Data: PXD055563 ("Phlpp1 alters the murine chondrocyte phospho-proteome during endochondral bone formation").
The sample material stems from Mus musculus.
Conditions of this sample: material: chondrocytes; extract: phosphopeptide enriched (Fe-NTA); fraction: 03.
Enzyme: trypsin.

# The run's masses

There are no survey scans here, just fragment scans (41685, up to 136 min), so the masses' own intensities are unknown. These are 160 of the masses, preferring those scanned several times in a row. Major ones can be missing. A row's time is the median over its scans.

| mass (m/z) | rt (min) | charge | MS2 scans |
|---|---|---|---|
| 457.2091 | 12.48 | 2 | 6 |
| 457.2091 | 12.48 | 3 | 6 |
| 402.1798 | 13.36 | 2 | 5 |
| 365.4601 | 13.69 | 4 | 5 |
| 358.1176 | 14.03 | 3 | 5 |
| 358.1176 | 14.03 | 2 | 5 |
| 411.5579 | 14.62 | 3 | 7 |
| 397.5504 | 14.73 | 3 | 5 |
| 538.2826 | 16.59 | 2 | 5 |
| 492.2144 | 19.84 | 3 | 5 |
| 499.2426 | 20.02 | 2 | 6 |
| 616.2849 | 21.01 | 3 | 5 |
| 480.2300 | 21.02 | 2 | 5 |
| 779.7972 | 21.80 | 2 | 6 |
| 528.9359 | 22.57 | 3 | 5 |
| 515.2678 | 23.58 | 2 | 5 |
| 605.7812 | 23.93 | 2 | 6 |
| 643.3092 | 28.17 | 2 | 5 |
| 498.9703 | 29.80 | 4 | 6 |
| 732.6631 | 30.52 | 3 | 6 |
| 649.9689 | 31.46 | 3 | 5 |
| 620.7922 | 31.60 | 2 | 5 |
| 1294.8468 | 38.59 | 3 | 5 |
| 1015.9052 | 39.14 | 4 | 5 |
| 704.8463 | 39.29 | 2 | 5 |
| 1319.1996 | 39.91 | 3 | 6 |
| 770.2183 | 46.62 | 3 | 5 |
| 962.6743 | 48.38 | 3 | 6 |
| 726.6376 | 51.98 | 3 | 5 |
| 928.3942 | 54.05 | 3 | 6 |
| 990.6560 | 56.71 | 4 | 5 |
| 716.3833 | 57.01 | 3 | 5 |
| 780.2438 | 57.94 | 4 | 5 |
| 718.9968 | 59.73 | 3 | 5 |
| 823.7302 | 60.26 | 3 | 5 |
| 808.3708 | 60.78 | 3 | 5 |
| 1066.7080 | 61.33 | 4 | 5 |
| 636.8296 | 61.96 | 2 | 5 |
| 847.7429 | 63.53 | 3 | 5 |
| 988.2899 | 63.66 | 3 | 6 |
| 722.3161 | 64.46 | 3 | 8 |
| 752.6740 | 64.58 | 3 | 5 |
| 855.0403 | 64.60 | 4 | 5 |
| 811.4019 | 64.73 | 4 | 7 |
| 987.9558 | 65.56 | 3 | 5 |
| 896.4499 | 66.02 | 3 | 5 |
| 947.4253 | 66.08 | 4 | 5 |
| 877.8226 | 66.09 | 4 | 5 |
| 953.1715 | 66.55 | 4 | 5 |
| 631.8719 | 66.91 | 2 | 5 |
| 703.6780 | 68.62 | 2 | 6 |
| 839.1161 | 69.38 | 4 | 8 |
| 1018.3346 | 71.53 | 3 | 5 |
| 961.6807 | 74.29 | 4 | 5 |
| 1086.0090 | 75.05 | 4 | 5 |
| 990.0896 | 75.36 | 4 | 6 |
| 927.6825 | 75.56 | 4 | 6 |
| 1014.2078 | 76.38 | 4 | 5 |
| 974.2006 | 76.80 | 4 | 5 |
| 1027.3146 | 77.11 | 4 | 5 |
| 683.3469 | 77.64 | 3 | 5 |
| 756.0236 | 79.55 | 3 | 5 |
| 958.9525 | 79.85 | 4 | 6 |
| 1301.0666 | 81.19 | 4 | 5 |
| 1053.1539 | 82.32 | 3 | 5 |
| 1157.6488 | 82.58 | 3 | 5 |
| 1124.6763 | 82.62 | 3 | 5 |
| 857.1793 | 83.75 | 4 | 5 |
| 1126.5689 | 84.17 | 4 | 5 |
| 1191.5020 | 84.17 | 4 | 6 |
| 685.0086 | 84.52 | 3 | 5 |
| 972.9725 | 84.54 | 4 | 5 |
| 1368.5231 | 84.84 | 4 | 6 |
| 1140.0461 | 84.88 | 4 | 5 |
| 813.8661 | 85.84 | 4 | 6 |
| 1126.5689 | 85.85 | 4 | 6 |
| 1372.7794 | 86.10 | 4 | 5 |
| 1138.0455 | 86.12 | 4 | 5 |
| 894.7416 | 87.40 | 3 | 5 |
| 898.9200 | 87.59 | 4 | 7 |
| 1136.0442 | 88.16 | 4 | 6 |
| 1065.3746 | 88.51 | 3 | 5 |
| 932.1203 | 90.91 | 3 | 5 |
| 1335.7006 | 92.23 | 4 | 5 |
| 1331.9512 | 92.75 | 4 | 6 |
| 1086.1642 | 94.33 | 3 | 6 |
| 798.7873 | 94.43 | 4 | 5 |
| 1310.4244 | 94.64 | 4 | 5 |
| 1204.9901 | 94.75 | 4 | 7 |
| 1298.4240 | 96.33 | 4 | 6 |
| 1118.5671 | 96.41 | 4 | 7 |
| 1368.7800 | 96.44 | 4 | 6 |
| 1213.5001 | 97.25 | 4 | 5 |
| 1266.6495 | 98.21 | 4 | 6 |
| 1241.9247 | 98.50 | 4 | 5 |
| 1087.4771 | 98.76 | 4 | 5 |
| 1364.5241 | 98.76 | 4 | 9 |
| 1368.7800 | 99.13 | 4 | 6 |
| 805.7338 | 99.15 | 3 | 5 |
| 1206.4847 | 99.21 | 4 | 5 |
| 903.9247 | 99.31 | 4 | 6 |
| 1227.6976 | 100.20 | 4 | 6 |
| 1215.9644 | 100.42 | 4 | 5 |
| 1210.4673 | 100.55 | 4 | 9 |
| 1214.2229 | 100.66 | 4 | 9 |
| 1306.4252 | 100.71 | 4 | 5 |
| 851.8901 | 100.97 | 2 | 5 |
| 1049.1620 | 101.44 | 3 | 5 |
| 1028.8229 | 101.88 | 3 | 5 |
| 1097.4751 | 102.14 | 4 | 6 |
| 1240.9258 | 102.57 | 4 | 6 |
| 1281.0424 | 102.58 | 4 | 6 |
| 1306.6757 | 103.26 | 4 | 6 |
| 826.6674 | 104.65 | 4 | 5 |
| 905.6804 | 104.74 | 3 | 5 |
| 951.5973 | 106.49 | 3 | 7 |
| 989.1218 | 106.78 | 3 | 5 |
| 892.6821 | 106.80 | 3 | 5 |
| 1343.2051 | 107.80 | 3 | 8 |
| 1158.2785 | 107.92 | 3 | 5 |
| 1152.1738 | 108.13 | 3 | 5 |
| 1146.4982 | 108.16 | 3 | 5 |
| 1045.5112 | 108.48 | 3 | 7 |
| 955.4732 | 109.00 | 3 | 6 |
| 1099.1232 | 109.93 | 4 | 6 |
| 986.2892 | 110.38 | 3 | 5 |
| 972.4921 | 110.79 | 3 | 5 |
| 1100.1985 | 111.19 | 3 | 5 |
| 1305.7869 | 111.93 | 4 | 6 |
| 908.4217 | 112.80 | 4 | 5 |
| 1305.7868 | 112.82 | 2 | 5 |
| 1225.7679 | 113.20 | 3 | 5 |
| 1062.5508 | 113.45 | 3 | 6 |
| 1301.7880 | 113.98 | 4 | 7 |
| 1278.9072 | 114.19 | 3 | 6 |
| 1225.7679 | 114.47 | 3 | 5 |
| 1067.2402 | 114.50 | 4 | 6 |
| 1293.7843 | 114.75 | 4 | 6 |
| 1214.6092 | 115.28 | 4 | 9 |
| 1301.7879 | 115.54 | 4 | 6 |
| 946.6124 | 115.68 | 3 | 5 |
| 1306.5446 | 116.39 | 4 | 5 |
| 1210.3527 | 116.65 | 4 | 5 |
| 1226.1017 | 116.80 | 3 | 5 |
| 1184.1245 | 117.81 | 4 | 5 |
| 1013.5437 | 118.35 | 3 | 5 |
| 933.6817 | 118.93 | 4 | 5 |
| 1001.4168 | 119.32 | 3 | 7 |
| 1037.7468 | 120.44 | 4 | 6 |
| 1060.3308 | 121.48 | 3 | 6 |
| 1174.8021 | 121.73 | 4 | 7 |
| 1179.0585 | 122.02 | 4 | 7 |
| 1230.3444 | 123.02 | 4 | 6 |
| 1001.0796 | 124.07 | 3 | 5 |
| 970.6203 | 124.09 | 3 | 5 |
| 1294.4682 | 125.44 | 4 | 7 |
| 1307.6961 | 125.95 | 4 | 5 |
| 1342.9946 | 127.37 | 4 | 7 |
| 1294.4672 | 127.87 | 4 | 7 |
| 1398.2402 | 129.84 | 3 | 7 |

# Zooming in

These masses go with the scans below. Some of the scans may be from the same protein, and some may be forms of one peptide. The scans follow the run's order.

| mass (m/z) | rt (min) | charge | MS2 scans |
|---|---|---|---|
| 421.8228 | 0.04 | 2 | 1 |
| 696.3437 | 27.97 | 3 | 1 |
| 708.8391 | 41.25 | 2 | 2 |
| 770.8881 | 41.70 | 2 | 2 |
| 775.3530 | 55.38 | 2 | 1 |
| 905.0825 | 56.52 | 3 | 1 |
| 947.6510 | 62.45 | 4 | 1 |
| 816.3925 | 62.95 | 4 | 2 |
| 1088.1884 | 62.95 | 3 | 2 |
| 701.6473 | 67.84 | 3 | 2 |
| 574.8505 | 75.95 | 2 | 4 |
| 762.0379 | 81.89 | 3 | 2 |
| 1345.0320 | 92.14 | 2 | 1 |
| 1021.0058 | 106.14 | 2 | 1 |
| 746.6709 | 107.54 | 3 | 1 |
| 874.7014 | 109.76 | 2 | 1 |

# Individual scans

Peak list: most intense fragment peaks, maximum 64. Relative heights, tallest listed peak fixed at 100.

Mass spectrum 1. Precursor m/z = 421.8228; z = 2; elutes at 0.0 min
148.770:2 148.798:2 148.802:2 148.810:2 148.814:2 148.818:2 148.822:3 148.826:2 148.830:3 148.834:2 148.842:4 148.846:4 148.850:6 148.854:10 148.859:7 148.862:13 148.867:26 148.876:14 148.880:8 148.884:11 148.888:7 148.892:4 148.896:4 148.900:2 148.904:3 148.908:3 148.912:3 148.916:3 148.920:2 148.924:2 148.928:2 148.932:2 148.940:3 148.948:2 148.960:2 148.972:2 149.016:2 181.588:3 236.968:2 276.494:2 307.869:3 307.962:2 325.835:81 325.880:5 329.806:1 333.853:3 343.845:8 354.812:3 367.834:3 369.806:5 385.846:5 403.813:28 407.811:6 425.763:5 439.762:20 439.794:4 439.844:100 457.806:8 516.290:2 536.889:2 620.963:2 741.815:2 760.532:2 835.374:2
First choice: no reliable match

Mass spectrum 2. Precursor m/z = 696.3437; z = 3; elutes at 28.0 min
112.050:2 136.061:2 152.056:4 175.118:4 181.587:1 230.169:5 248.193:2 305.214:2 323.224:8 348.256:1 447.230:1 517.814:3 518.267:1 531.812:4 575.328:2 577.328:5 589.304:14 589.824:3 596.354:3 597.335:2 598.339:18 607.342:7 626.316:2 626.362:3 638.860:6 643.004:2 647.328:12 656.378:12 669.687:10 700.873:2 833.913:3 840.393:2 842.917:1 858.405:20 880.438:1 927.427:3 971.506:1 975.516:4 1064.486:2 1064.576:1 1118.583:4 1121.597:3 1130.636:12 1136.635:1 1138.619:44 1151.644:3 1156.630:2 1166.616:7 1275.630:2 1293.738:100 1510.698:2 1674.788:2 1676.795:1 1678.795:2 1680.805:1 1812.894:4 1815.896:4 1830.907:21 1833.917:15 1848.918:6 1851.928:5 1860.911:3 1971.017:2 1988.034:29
First choice: none found

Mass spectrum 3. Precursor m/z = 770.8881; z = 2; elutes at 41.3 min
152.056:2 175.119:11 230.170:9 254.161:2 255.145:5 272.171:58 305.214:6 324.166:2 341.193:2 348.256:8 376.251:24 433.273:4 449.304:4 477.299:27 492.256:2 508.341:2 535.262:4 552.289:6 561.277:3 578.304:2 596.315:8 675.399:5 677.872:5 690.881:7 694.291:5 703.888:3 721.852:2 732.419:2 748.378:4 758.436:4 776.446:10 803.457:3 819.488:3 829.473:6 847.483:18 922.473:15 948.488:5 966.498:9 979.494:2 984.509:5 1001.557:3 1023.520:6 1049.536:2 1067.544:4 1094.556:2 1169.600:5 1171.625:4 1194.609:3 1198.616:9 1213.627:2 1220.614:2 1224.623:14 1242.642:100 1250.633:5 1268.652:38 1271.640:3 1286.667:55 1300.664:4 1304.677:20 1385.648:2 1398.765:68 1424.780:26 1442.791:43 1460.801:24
First choice: [TMTpro]-ATPTTAPGTS[Phospho]PR
Confidence in the match: 98%
Source protein: Arf-GAP with GTPase, ANK repeat and PH domain-containing protein 3 (Agap3, Q8VHH5)
Annotated peaks:
175.119 → y1
254.161 → y2-18
255.145 → y2-17
272.171 → y2
305.214 → cleaved tag
341.193 → y3-98
348.256 → a1
376.251 → b1
449.304 → a2
477.299 → b2
596.315 → y6-98
675.399 → b4
694.291 → y6
758.436 → b5-18
776.446 → b5
819.488 → a6
829.473 → b6-18
847.483 → b6
966.498 → y10-98
1001.557 → b8
1067.544 → y11-98
1171.625 → b10-98

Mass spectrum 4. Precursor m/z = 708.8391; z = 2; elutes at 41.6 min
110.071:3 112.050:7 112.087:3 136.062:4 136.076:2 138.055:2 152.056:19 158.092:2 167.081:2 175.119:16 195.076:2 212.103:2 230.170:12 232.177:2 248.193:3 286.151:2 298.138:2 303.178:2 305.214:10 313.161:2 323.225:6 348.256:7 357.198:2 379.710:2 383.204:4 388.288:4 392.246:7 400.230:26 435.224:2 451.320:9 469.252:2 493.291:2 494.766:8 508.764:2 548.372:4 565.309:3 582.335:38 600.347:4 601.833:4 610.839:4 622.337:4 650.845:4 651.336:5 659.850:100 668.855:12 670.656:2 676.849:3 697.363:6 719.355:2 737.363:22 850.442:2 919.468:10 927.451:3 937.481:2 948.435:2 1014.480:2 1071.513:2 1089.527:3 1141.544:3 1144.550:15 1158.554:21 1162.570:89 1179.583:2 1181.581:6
First choice: [TMTpro]-STEDLS[Phospho]PQR
Confidence in the match: 99%
Source protein: Erbin (Erbin, Q80TH2)
Annotated peaks:
112.087 → immonium R-17
158.092 → y1-17
175.119 → y1
286.151 → y2-17
303.178 → y2
305.214 → cleaved tag
383.204 → y3-17
392.246 → b1
400.230 → y3
469.252 → y4-98
493.291 → b2
582.335 → y5-98
622.337 → b3
659.850 → prec-98^2
697.363 → y6-98
719.355 → b4-18
737.363 → b4
850.442 → b5
919.468 → b6-98
927.451 → y8-98

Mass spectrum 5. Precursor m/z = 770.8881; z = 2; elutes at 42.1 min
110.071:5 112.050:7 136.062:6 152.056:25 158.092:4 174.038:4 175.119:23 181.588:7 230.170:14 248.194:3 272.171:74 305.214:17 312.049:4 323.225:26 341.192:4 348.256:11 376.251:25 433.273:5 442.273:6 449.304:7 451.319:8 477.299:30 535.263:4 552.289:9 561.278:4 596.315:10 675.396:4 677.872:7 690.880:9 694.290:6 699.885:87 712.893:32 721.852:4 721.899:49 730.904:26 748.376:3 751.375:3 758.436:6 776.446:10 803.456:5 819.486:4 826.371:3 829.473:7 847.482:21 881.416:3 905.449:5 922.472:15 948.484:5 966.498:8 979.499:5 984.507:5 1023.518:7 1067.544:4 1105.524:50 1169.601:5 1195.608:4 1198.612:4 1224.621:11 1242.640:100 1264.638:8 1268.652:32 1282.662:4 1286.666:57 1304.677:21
Same precursor as scan 3. Shared peaks include that scan's b1, b2, b4, b5, b6, y1, y2 and y6.
First choice: [TMTpro]-ATPTTAPGTS[Phospho]PR
Confidence in the match: 98%
Source protein: Arf-GAP with GTPase, ANK repeat and PH domain-containing protein 3 (Agap3, Q8VHH5)
Annotated peaks:
158.092 → y1-17
175.119 → y1
272.171 → y2
305.214 → cleaved tag
341.192 → y3-98
348.256 → a1
376.251 → b1
449.304 → a2
477.299 → b2
596.315 → y6-98
675.396 → b4
694.290 → y6
721.899 → prec-98^2
758.436 → b5-18
776.446 → b5
819.486 → a6
829.473 → b6-18
847.482 → b6
966.498 → y10-98
1067.544 → y11-98

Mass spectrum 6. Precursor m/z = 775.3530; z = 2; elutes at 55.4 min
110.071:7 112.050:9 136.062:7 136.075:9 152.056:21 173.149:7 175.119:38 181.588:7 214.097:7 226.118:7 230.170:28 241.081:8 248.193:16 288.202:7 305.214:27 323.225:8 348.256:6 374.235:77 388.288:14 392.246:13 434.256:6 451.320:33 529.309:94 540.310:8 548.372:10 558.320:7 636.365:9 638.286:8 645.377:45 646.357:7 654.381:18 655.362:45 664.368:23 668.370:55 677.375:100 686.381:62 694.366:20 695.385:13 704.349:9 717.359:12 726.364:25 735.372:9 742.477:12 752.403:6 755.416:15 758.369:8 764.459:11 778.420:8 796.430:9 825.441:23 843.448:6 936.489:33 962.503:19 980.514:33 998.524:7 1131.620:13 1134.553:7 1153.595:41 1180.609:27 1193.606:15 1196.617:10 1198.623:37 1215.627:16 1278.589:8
First choice: not identified

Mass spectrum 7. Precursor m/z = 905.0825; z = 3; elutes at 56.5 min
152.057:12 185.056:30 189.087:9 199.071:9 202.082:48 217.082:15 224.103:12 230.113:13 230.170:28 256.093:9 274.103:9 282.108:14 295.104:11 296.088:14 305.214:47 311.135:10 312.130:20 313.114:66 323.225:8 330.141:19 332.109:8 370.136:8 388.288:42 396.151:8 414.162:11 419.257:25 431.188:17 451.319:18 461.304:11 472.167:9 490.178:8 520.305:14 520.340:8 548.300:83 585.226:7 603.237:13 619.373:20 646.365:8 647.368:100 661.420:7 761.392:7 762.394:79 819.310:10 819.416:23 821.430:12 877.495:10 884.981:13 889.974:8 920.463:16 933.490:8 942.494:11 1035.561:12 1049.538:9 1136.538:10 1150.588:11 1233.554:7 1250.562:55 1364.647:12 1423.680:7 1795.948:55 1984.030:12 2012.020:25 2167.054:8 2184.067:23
First choice: [TMTpro]-NEVN[Deamidated]GTSEDIK[TMTpro]SEGDTQS[Phospho]N
Confidence in the match: 70%
Source protein: Luc7-like protein 3 (Luc7l3, Q5SUF2), if the peptide is right
Annotated peaks:
189.087 → internal-TS
199.071 → internal-SE-18
202.082 → y2-98
217.082 → internal-SE
230.113 → internal-TQ
256.093 → internal-N[Deamidated]GT-18
274.103 → internal-N[Deamidated]GT
305.214 → cleaved tag
330.141 → y3-98
332.109 → internal-SED
419.257 → b1
431.188 → y4-98
520.305 → a2
520.340 → internal-K[TMTpro]S
548.300 → b2
603.237 → y6-98
619.373 → a3
647.368 → b3
661.420 → internal-DIK[TMTpro]
762.394 → b4
819.310 → y8-98
819.416 → b5
889.974 → b11-18^2
920.463 → b6
933.490 → b12-18^2
942.494 → b12^2
1136.538 → b8
1233.554 → b9-18
1364.647 → b10
2167.054 → b15-18

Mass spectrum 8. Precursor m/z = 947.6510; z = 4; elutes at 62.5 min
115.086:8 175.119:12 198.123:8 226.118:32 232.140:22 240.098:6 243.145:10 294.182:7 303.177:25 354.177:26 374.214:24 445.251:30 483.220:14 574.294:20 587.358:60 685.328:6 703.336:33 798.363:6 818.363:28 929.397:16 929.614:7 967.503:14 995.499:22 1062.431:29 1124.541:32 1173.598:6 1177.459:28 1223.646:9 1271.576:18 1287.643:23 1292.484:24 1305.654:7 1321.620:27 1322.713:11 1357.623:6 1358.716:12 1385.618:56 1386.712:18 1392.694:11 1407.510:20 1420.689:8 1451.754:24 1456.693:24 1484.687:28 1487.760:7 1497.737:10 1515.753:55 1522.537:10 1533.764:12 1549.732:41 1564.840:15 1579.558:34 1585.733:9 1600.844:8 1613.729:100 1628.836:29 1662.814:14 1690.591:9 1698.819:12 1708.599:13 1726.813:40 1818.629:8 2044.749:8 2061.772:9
First choice: [TMTpro]-RGS[Phospho]PGGVEM[Oxidation]NVELPQQEGDDDDDEDEEAAAGR
Confidence in the match: 99%
Source protein: BLOC-1-related complex subunit 6 (Borcs6, Q9D6W8)
Annotated peaks:
175.119 → y1
198.123 → internal-PQ-28
226.118 → internal-PQ
232.140 → y2
294.182 → b3-98^2
303.177 → y3
354.177 → internal-PQQ
374.214 → y4
445.251 → y5
483.220 → internal-PQQE
574.294 → y6
587.358 → b3-98
685.328 → b3
703.336 → y7
798.363 → b12-18^2
818.363 → y8
929.397 → y9-18
967.503 → a7
995.499 → b7
1062.431 → y10
1124.541 → b8
1173.598 → b9-98
1177.459 → y11
1271.576 → b9
1287.643 → b10-98
1292.484 → y12
1321.620 → b10-64
1357.623 → a10
1385.618 → b10
1386.712 → b11-98
1407.510 → y13
1420.689 → b11-64
1456.693 → a11
1484.687 → b11
1515.753 → b12-98
1522.537 → y14
1549.732 → b12-64
1579.558 → y15
1585.733 → a12
1613.729 → b12
1628.836 → b13-98
1662.814 → b13-64
1690.591 → y16-18
1698.819 → a13
1708.599 → y16
1726.813 → b13
2044.749 → y19-17
2061.772 → y19

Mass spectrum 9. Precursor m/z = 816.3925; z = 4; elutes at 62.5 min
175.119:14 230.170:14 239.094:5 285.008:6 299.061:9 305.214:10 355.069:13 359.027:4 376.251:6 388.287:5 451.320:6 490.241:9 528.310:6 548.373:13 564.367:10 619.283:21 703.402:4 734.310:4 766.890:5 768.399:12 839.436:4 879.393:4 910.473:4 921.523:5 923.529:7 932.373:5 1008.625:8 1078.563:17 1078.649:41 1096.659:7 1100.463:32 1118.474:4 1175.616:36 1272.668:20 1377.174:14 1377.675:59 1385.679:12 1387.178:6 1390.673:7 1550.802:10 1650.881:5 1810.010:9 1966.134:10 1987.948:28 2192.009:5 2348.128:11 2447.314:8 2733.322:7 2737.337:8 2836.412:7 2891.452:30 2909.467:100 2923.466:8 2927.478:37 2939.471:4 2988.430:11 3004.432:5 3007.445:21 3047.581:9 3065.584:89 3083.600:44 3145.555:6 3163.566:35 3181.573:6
First choice: [TMTpro]-AGGSK[TMTpro]S[Phospho]PTEEK[TMTpro]PAS[Phospho]EDEWER
Confidence in the match: 45%
Close rivals: [TMTpro]-AGGSK[TMTpro]SPT[Phospho]EEK[TMTpro]PAS[Phospho]EDEWER - 40%; [TMTpro]-AGGS[Phospho]K[TMTpro]SPTEEK[TMTpro]PAS[Phospho]EDEWER - 10%
The site of the modification is ambiguous.
Source protein: Pre-mRNA-splicing factor ATP-dependent RNA helicase DHX16 (Dhx16, Q921Y1)
Annotated peaks (first sequence):
175.119 → y1
305.214 → cleaved tag
376.251 → b1
490.241 → y3
619.283 → y4
703.402 → b9-98^2
734.310 → y5
766.890 → y10-98^2
932.373 → y7-98
1078.649 → b6-98
1100.463 → y9-98

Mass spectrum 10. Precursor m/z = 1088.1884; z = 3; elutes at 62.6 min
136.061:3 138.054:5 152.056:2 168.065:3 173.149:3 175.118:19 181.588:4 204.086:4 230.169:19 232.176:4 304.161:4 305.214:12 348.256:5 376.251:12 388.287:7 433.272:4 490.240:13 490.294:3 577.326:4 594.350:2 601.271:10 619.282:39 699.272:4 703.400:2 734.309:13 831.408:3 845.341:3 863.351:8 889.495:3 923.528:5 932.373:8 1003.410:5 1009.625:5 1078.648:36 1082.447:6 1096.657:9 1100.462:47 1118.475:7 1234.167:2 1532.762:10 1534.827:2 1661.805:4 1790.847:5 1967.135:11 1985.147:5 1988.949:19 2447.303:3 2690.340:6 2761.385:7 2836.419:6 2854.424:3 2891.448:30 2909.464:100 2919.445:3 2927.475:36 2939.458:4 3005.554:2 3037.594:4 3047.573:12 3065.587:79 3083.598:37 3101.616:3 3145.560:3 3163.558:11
First choice: [TMTpro]-AGGSK[TMTpro]S[Phospho]PTEEK[TMTpro]PAS[Phospho]EDEWER
Confidence in the match: 95%
Source protein: Pre-mRNA-splicing factor ATP-dependent RNA helicase DHX16 (Dhx16, Q921Y1)
Annotated peaks:
175.118 → y1
304.161 → y2
305.214 → cleaved tag
348.256 → a1
376.251 → b1
433.272 → b2
490.240 → y3
490.294 → b3
577.326 → b4
601.271 → y4-18
619.282 → y4
703.400 → b9-98^2
734.309 → y5
831.408 → y11-98^2
845.341 → y6-18
863.351 → y6
889.495 → internal-PTEEK[TMTpro]
932.373 → y7-98
1003.410 → y8-98
1009.625 → b5
1078.648 → b6-98
1100.462 → y9-98
1532.762 → y10-98
1534.827 → b10-98
1661.805 → y11-98
1790.847 → y12-98
1967.135 → b11-98
1988.949 → y14-98

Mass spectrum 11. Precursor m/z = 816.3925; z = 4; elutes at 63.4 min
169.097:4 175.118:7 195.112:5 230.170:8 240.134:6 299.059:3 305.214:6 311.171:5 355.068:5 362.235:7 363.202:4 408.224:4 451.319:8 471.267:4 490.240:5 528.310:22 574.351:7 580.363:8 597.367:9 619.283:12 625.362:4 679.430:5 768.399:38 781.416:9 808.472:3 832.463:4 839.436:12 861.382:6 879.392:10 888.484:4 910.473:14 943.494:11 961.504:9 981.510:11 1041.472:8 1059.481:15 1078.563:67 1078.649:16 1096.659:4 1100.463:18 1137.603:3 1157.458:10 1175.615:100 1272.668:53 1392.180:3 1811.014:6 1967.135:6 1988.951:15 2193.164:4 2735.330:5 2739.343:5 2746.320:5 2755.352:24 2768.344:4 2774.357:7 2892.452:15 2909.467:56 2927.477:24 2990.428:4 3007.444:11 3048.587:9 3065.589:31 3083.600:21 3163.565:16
Same neutral mass as scan 10, at another charge. Shared peaks include that scan's y1, y3 and y4.
First choice: [TMTpro]-AGGSK[TMTpro]S[Phospho]PTEEK[TMTpro]PAS[Phospho]EDEWER
Confidence in the match: 60%
Close rivals: [TMTpro]-AGGSK[TMTpro]SPT[Phospho]EEK[TMTpro]PAS[Phospho]EDEWER - 20%; [TMTpro]-AGGS[Phospho]K[TMTpro]SPTEEK[TMTpro]PAS[Phospho]EDEWER - 5%
The site of the modification is ambiguous.
Source protein: Pre-mRNA-splicing factor ATP-dependent RNA helicase DHX16 (Dhx16, Q921Y1)
Annotated peaks (first sequence):
175.118 → y1
305.214 → cleaved tag
490.240 → y3
619.283 → y4
1078.649 → b6-98
1100.463 → y9-98
1967.135 → b11-98
1988.951 → y14-98
2755.352 → b17-18
2990.428 → b19-98

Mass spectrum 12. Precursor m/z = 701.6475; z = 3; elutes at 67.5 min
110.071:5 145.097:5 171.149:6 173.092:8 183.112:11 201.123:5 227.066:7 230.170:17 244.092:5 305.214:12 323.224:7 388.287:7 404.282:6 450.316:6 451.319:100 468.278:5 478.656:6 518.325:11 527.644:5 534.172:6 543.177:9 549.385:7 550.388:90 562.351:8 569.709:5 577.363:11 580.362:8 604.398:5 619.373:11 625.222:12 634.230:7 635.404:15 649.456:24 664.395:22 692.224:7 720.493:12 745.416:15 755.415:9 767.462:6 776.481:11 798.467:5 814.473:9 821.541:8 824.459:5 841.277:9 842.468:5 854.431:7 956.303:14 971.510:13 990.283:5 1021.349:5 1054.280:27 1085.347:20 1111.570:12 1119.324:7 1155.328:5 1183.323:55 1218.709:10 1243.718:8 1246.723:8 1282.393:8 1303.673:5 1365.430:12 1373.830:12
First choice: [Acetyl]-SDQDHS[Phospho]M[Oxidation]DEVTAVVK[TMTpro]
Confidence in the match: 75%
Close rivals: [Acetyl]-S[Phospho]DQDHSM[Oxidation]DEVTAVVK[TMTpro] - 20%
The site of the modification is ambiguous.
Source protein: Transcription factor Sp1 (Sp1, O89090)
Annotated peaks (first sequence):
110.071 → immonium H
145.097 → internal-TA-28
173.092 → internal-TA
183.112 → internal-VT-18
201.123 → internal-VT
227.066 → b2-18
244.092 → internal-DQ
305.214 → cleaved tag
451.319 → y1
478.656 → b8-98^2
527.644 → b8^2
543.177 → b9-98^2
550.388 → y2
625.222 → b5
649.456 → y3
692.224 → b11^2
720.493 → y4
821.541 → y5
841.277 → b7-98
956.303 → b8-98
990.283 → b8-64
1054.280 → b8
1085.347 → b9-98
1119.324 → b9-64
1155.328 → a9
1183.323 → b9
1282.393 → b10
1365.430 → b11-18

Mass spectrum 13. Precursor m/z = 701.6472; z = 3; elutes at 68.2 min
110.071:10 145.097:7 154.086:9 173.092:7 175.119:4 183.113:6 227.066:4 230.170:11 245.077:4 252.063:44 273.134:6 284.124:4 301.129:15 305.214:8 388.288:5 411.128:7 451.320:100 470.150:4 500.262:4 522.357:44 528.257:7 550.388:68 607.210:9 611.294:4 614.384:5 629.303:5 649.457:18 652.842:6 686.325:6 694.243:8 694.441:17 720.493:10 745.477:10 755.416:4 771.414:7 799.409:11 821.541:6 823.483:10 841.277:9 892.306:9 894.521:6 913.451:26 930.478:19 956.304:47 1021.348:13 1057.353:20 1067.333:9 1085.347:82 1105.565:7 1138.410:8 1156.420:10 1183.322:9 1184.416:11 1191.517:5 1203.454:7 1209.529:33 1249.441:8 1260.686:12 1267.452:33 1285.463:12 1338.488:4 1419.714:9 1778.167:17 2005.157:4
First choice: [Acetyl]-SDQDHS[Phospho]M[Oxidation]DEVTAVVK[TMTpro]
Confidence in the match: 50%
Close rivals: [Acetyl]-S[Phospho]DQDHSM[Oxidation]DEVTAVVK[TMTpro] - 50%
The site of the modification is ambiguous.
Source protein: Transcription factor Sp1 (Sp1, O89090)
Annotated peaks (first sequence):
110.071 → immonium H
145.097 → internal-TA-28
173.092 → internal-TA
227.066 → b2-18
245.077 → b2
305.214 → cleaved tag
451.320 → y1
470.150 → b4-18
550.388 → y2
607.210 → b5-18
649.457 → y3
694.243 → b6-98
720.493 → y4
821.541 → y5
841.277 → b7-98
956.304 → b8-98
1085.347 → b9-98
1183.322 → b9
1184.416 → b10-98
1285.463 → b11-98

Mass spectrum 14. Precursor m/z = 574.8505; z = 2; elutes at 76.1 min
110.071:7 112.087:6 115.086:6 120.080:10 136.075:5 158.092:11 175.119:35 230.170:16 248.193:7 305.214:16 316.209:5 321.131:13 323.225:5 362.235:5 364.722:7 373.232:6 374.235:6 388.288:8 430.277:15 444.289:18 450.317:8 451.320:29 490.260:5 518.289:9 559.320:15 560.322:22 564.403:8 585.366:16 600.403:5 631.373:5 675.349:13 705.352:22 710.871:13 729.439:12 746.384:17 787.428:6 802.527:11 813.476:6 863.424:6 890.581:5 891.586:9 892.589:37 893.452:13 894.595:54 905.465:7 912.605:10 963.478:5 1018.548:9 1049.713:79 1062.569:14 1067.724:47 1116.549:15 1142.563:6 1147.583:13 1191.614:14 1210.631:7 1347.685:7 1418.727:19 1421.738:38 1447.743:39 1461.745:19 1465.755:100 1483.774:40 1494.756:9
First choice: unassigned

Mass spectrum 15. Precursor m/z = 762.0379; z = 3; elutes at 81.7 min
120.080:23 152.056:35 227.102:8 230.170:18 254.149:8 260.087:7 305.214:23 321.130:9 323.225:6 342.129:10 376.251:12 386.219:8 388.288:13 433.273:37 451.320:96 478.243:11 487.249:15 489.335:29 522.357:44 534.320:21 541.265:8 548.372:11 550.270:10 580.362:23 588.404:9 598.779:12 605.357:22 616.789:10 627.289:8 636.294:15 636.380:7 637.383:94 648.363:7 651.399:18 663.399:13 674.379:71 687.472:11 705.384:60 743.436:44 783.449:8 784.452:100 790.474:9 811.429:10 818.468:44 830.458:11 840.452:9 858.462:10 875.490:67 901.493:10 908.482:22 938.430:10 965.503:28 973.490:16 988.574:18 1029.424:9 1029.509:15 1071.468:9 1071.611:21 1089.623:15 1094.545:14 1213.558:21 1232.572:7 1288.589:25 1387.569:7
First choice: [TMTpro]-QTAS[Phospho]PSDGSDGIFGEK[TMTpro]
Confidence in the match: 99%
Source protein: Chromodomain-helicase-DNA-binding protein 6 (Chd6, A3KFM7)
Annotated peaks:
120.080 → immonium F
260.087 → internal-SDG
305.214 → cleaved tag
433.273 → b1
451.320 → y1
534.320 → b2
580.362 → y2
605.357 → b3
637.383 → y3
674.379 → b4-98
784.452 → y4
858.462 → b6-98
938.430 → b6-18
973.490 → b7-98
1071.468 → b7
1232.572 → b10-98
1387.569 → b11
Likely interfering peptide: [TMTpro]-GAGTGGLGLTVEGPC[Carbamidomethyl]EAK[TMTpro] (3+), giving y2 522.357, b5 648.363, y3 651.399, b6 705.384, y4 811.429, b7 818.468, b8 875.490, y5 908.482, y6 965.503, b9 988.574, b10 1089.623, y7 1094.545

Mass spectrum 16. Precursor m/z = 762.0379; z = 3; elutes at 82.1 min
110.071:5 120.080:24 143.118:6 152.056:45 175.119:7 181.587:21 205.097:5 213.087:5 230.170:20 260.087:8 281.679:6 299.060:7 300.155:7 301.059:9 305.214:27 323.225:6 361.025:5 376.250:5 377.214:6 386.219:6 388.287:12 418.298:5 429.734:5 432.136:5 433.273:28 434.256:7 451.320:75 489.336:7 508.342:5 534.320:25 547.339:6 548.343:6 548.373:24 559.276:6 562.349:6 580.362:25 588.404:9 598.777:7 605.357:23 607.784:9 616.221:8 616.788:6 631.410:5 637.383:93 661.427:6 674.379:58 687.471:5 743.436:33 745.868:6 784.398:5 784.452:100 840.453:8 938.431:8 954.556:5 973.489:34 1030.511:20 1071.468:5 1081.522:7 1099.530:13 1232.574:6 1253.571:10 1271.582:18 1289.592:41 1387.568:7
The same precursor as scan 15 and at about the same time. Recurring here: scan 15's b2, b3, b7, b11, y1, y2, y3 and y4.
First choice: [TMTpro]-QTAS[Phospho]PSDGSDGIFGEK[TMTpro]
Confidence in the match: 99%
Source protein: Chromodomain-helicase-DNA-binding protein 6 (Chd6, A3KFM7)
Annotated peaks:
120.080 → immonium F
205.097 → internal-FG
260.087 → internal-SDG
281.679 → y2-18^2
305.214 → cleaved tag
433.273 → b1
451.320 → y1
534.320 → b2
562.349 → y2-18
580.362 → y2
605.357 → b3
637.383 → y3
674.379 → b4-98
784.452 → y4
938.431 → b6-18
954.556 → y6
973.489 → b7-98
1030.511 → b8-98
1071.468 → b7
1232.574 → b10-98
1289.592 → b11-98
1387.568 → b11

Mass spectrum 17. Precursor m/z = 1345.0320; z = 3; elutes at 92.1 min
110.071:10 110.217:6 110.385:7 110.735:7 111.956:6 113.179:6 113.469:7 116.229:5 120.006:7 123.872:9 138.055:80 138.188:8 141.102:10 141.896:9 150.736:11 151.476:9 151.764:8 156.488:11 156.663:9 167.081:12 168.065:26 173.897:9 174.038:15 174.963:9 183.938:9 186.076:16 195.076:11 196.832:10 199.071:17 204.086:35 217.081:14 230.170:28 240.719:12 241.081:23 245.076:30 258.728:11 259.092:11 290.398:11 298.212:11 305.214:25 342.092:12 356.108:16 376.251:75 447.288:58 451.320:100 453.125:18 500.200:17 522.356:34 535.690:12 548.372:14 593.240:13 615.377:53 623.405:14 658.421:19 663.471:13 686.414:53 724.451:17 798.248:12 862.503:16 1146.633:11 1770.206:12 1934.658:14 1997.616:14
First choice: no peptide assigned

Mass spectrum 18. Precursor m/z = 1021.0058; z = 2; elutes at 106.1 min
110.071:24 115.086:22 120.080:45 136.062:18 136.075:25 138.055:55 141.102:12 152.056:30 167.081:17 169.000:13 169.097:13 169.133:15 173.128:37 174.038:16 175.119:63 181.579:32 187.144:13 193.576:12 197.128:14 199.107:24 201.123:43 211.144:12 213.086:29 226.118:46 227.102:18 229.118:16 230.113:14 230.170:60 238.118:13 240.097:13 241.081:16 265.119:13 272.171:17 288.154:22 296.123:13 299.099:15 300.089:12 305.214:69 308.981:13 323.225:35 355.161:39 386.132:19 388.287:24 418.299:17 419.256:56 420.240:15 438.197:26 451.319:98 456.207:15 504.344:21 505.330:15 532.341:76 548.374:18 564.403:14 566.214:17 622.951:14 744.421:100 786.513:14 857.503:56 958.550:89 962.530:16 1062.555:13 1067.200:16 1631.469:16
First choice: [TMTpro]-NLPDITPQETEISLS[Phospho]
Confidence in the match: 85%
Source protein: tRNA (uracil-5-)-methyltransferase homolog A (Trmt2a, Q8BNV1)
Annotated peaks:
201.123 → y2-98
288.154 → y3-98
299.099 → y2
305.214 → cleaved tag
355.161 → internal-PQE
386.132 → y3
419.256 → b1
456.207 → internal-TPQE
504.344 → a2
532.341 → b2
744.421 → b4
857.503 → b5
958.550 → b6

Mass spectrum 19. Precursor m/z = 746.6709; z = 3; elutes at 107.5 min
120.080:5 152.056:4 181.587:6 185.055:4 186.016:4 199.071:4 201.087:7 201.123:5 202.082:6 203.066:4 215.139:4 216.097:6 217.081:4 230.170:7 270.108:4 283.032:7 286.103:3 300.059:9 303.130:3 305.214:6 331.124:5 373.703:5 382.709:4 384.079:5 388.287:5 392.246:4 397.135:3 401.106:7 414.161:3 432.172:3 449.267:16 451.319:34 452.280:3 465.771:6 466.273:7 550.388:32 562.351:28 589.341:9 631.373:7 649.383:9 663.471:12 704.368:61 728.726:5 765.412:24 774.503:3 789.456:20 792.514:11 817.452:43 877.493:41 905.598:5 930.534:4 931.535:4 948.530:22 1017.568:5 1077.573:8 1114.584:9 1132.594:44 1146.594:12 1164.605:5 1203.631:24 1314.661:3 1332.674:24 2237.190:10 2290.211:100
First choice: [TMTpro]-SGLSDLAESLTNDTETNS[Phospho]
Confidence in the match: 95%
Source protein: THO complex subunit 1 (Thoc1, Q8R3N6)
Annotated peaks:
186.016 → y1
202.082 → y2-98
283.032 → y2-17
300.059 → y2
303.130 → y3-98
305.214 → cleaved tag
331.124 → internal-TND
384.079 → y3-17
392.246 → b1
401.106 → y3
432.172 → y4-98
449.267 → b2
562.351 → b3
631.373 → b4-18
649.383 → b4
877.493 → b6
948.530 → b7
1077.573 → b8
1146.594 → b9-18
1164.605 → b9
Likely interfering peptide: [TMTpro]-FHDIISDAEIEIVK[TMTpro] (3+), giving y1 451.319, y2 550.388, b2 589.341, y3 663.471, b3 704.368, y4 792.514, b4 817.452, y5 905.598, b5 930.534, b6 1017.568, b7 1132.594, b8 1203.631, b9 1332.674

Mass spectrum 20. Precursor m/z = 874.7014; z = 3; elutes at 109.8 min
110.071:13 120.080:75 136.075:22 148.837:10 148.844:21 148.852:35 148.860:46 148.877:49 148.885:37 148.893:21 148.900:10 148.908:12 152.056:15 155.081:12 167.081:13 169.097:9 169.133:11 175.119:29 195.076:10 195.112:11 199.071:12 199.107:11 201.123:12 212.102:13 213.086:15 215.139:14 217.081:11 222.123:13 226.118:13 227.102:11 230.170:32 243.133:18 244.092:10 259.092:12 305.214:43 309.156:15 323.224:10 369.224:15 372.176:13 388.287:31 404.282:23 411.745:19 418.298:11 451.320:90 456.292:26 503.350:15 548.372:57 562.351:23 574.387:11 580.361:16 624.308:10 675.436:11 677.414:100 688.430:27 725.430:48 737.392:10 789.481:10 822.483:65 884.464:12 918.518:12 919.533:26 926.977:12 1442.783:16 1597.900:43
First choice: no reliable match

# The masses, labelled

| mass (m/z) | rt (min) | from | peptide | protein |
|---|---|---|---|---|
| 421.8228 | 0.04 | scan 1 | no label | - |
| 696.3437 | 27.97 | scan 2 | no label | - |
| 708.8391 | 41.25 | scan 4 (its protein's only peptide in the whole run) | [TMTpro]-STEDLS[Phospho]PQR | Erbin (rests on one peptide) |
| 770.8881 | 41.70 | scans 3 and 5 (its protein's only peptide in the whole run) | [TMTpro]-ATPTTAPGTS[Phospho]PR | Agap3 (rests on one peptide) |
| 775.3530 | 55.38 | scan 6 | no label | - |
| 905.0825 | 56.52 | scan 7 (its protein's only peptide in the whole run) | [TMTpro]-NEVN[Deamidated]GTSEDIK[TMTpro]SEGDTQS[Phospho]N (uncertain) | Luc7l3, if the peptide is right (rests on one peptide) |
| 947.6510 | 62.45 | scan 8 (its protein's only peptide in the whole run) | [TMTpro]-RGS[Phospho]PGGVEM[Oxidation]NVELPQQEGDDDDDEDEEAAAGR | Borcs6 (rests on one peptide) |
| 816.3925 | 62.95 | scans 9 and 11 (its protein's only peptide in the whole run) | [TMTpro]-AGGSK[TMTpro]S[Phospho]PTEEK[TMTpro]PAS[Phospho]EDEWER (site uncertain) | Dhx16 (rests on one peptide) |
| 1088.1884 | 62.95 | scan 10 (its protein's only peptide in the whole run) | [TMTpro]-AGGSK[TMTpro]S[Phospho]PTEEK[TMTpro]PAS[Phospho]EDEWER | Dhx16 (rests on one peptide) |
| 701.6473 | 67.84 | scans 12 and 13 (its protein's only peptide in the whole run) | [Acetyl]-SDQDHS[Phospho]M[Oxidation]DEVTAVVK[TMTpro] (site uncertain) | Sp1 (rests on one peptide) |
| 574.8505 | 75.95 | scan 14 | no label | - |
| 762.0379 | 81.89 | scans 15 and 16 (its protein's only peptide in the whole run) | [TMTpro]-QTAS[Phospho]PSDGSDGIFGEK[TMTpro] | Chd6 (rests on one peptide) |
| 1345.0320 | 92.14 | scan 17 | no label | - |
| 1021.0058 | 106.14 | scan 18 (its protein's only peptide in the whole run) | [TMTpro]-NLPDITPQETEISLS[Phospho] | Trmt2a (rests on one peptide) |
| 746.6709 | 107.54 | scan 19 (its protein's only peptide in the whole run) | [TMTpro]-SGLSDLAESLTNDTETNS[Phospho] | Thoc1 (rests on one peptide) |
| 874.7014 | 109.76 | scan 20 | no label | - |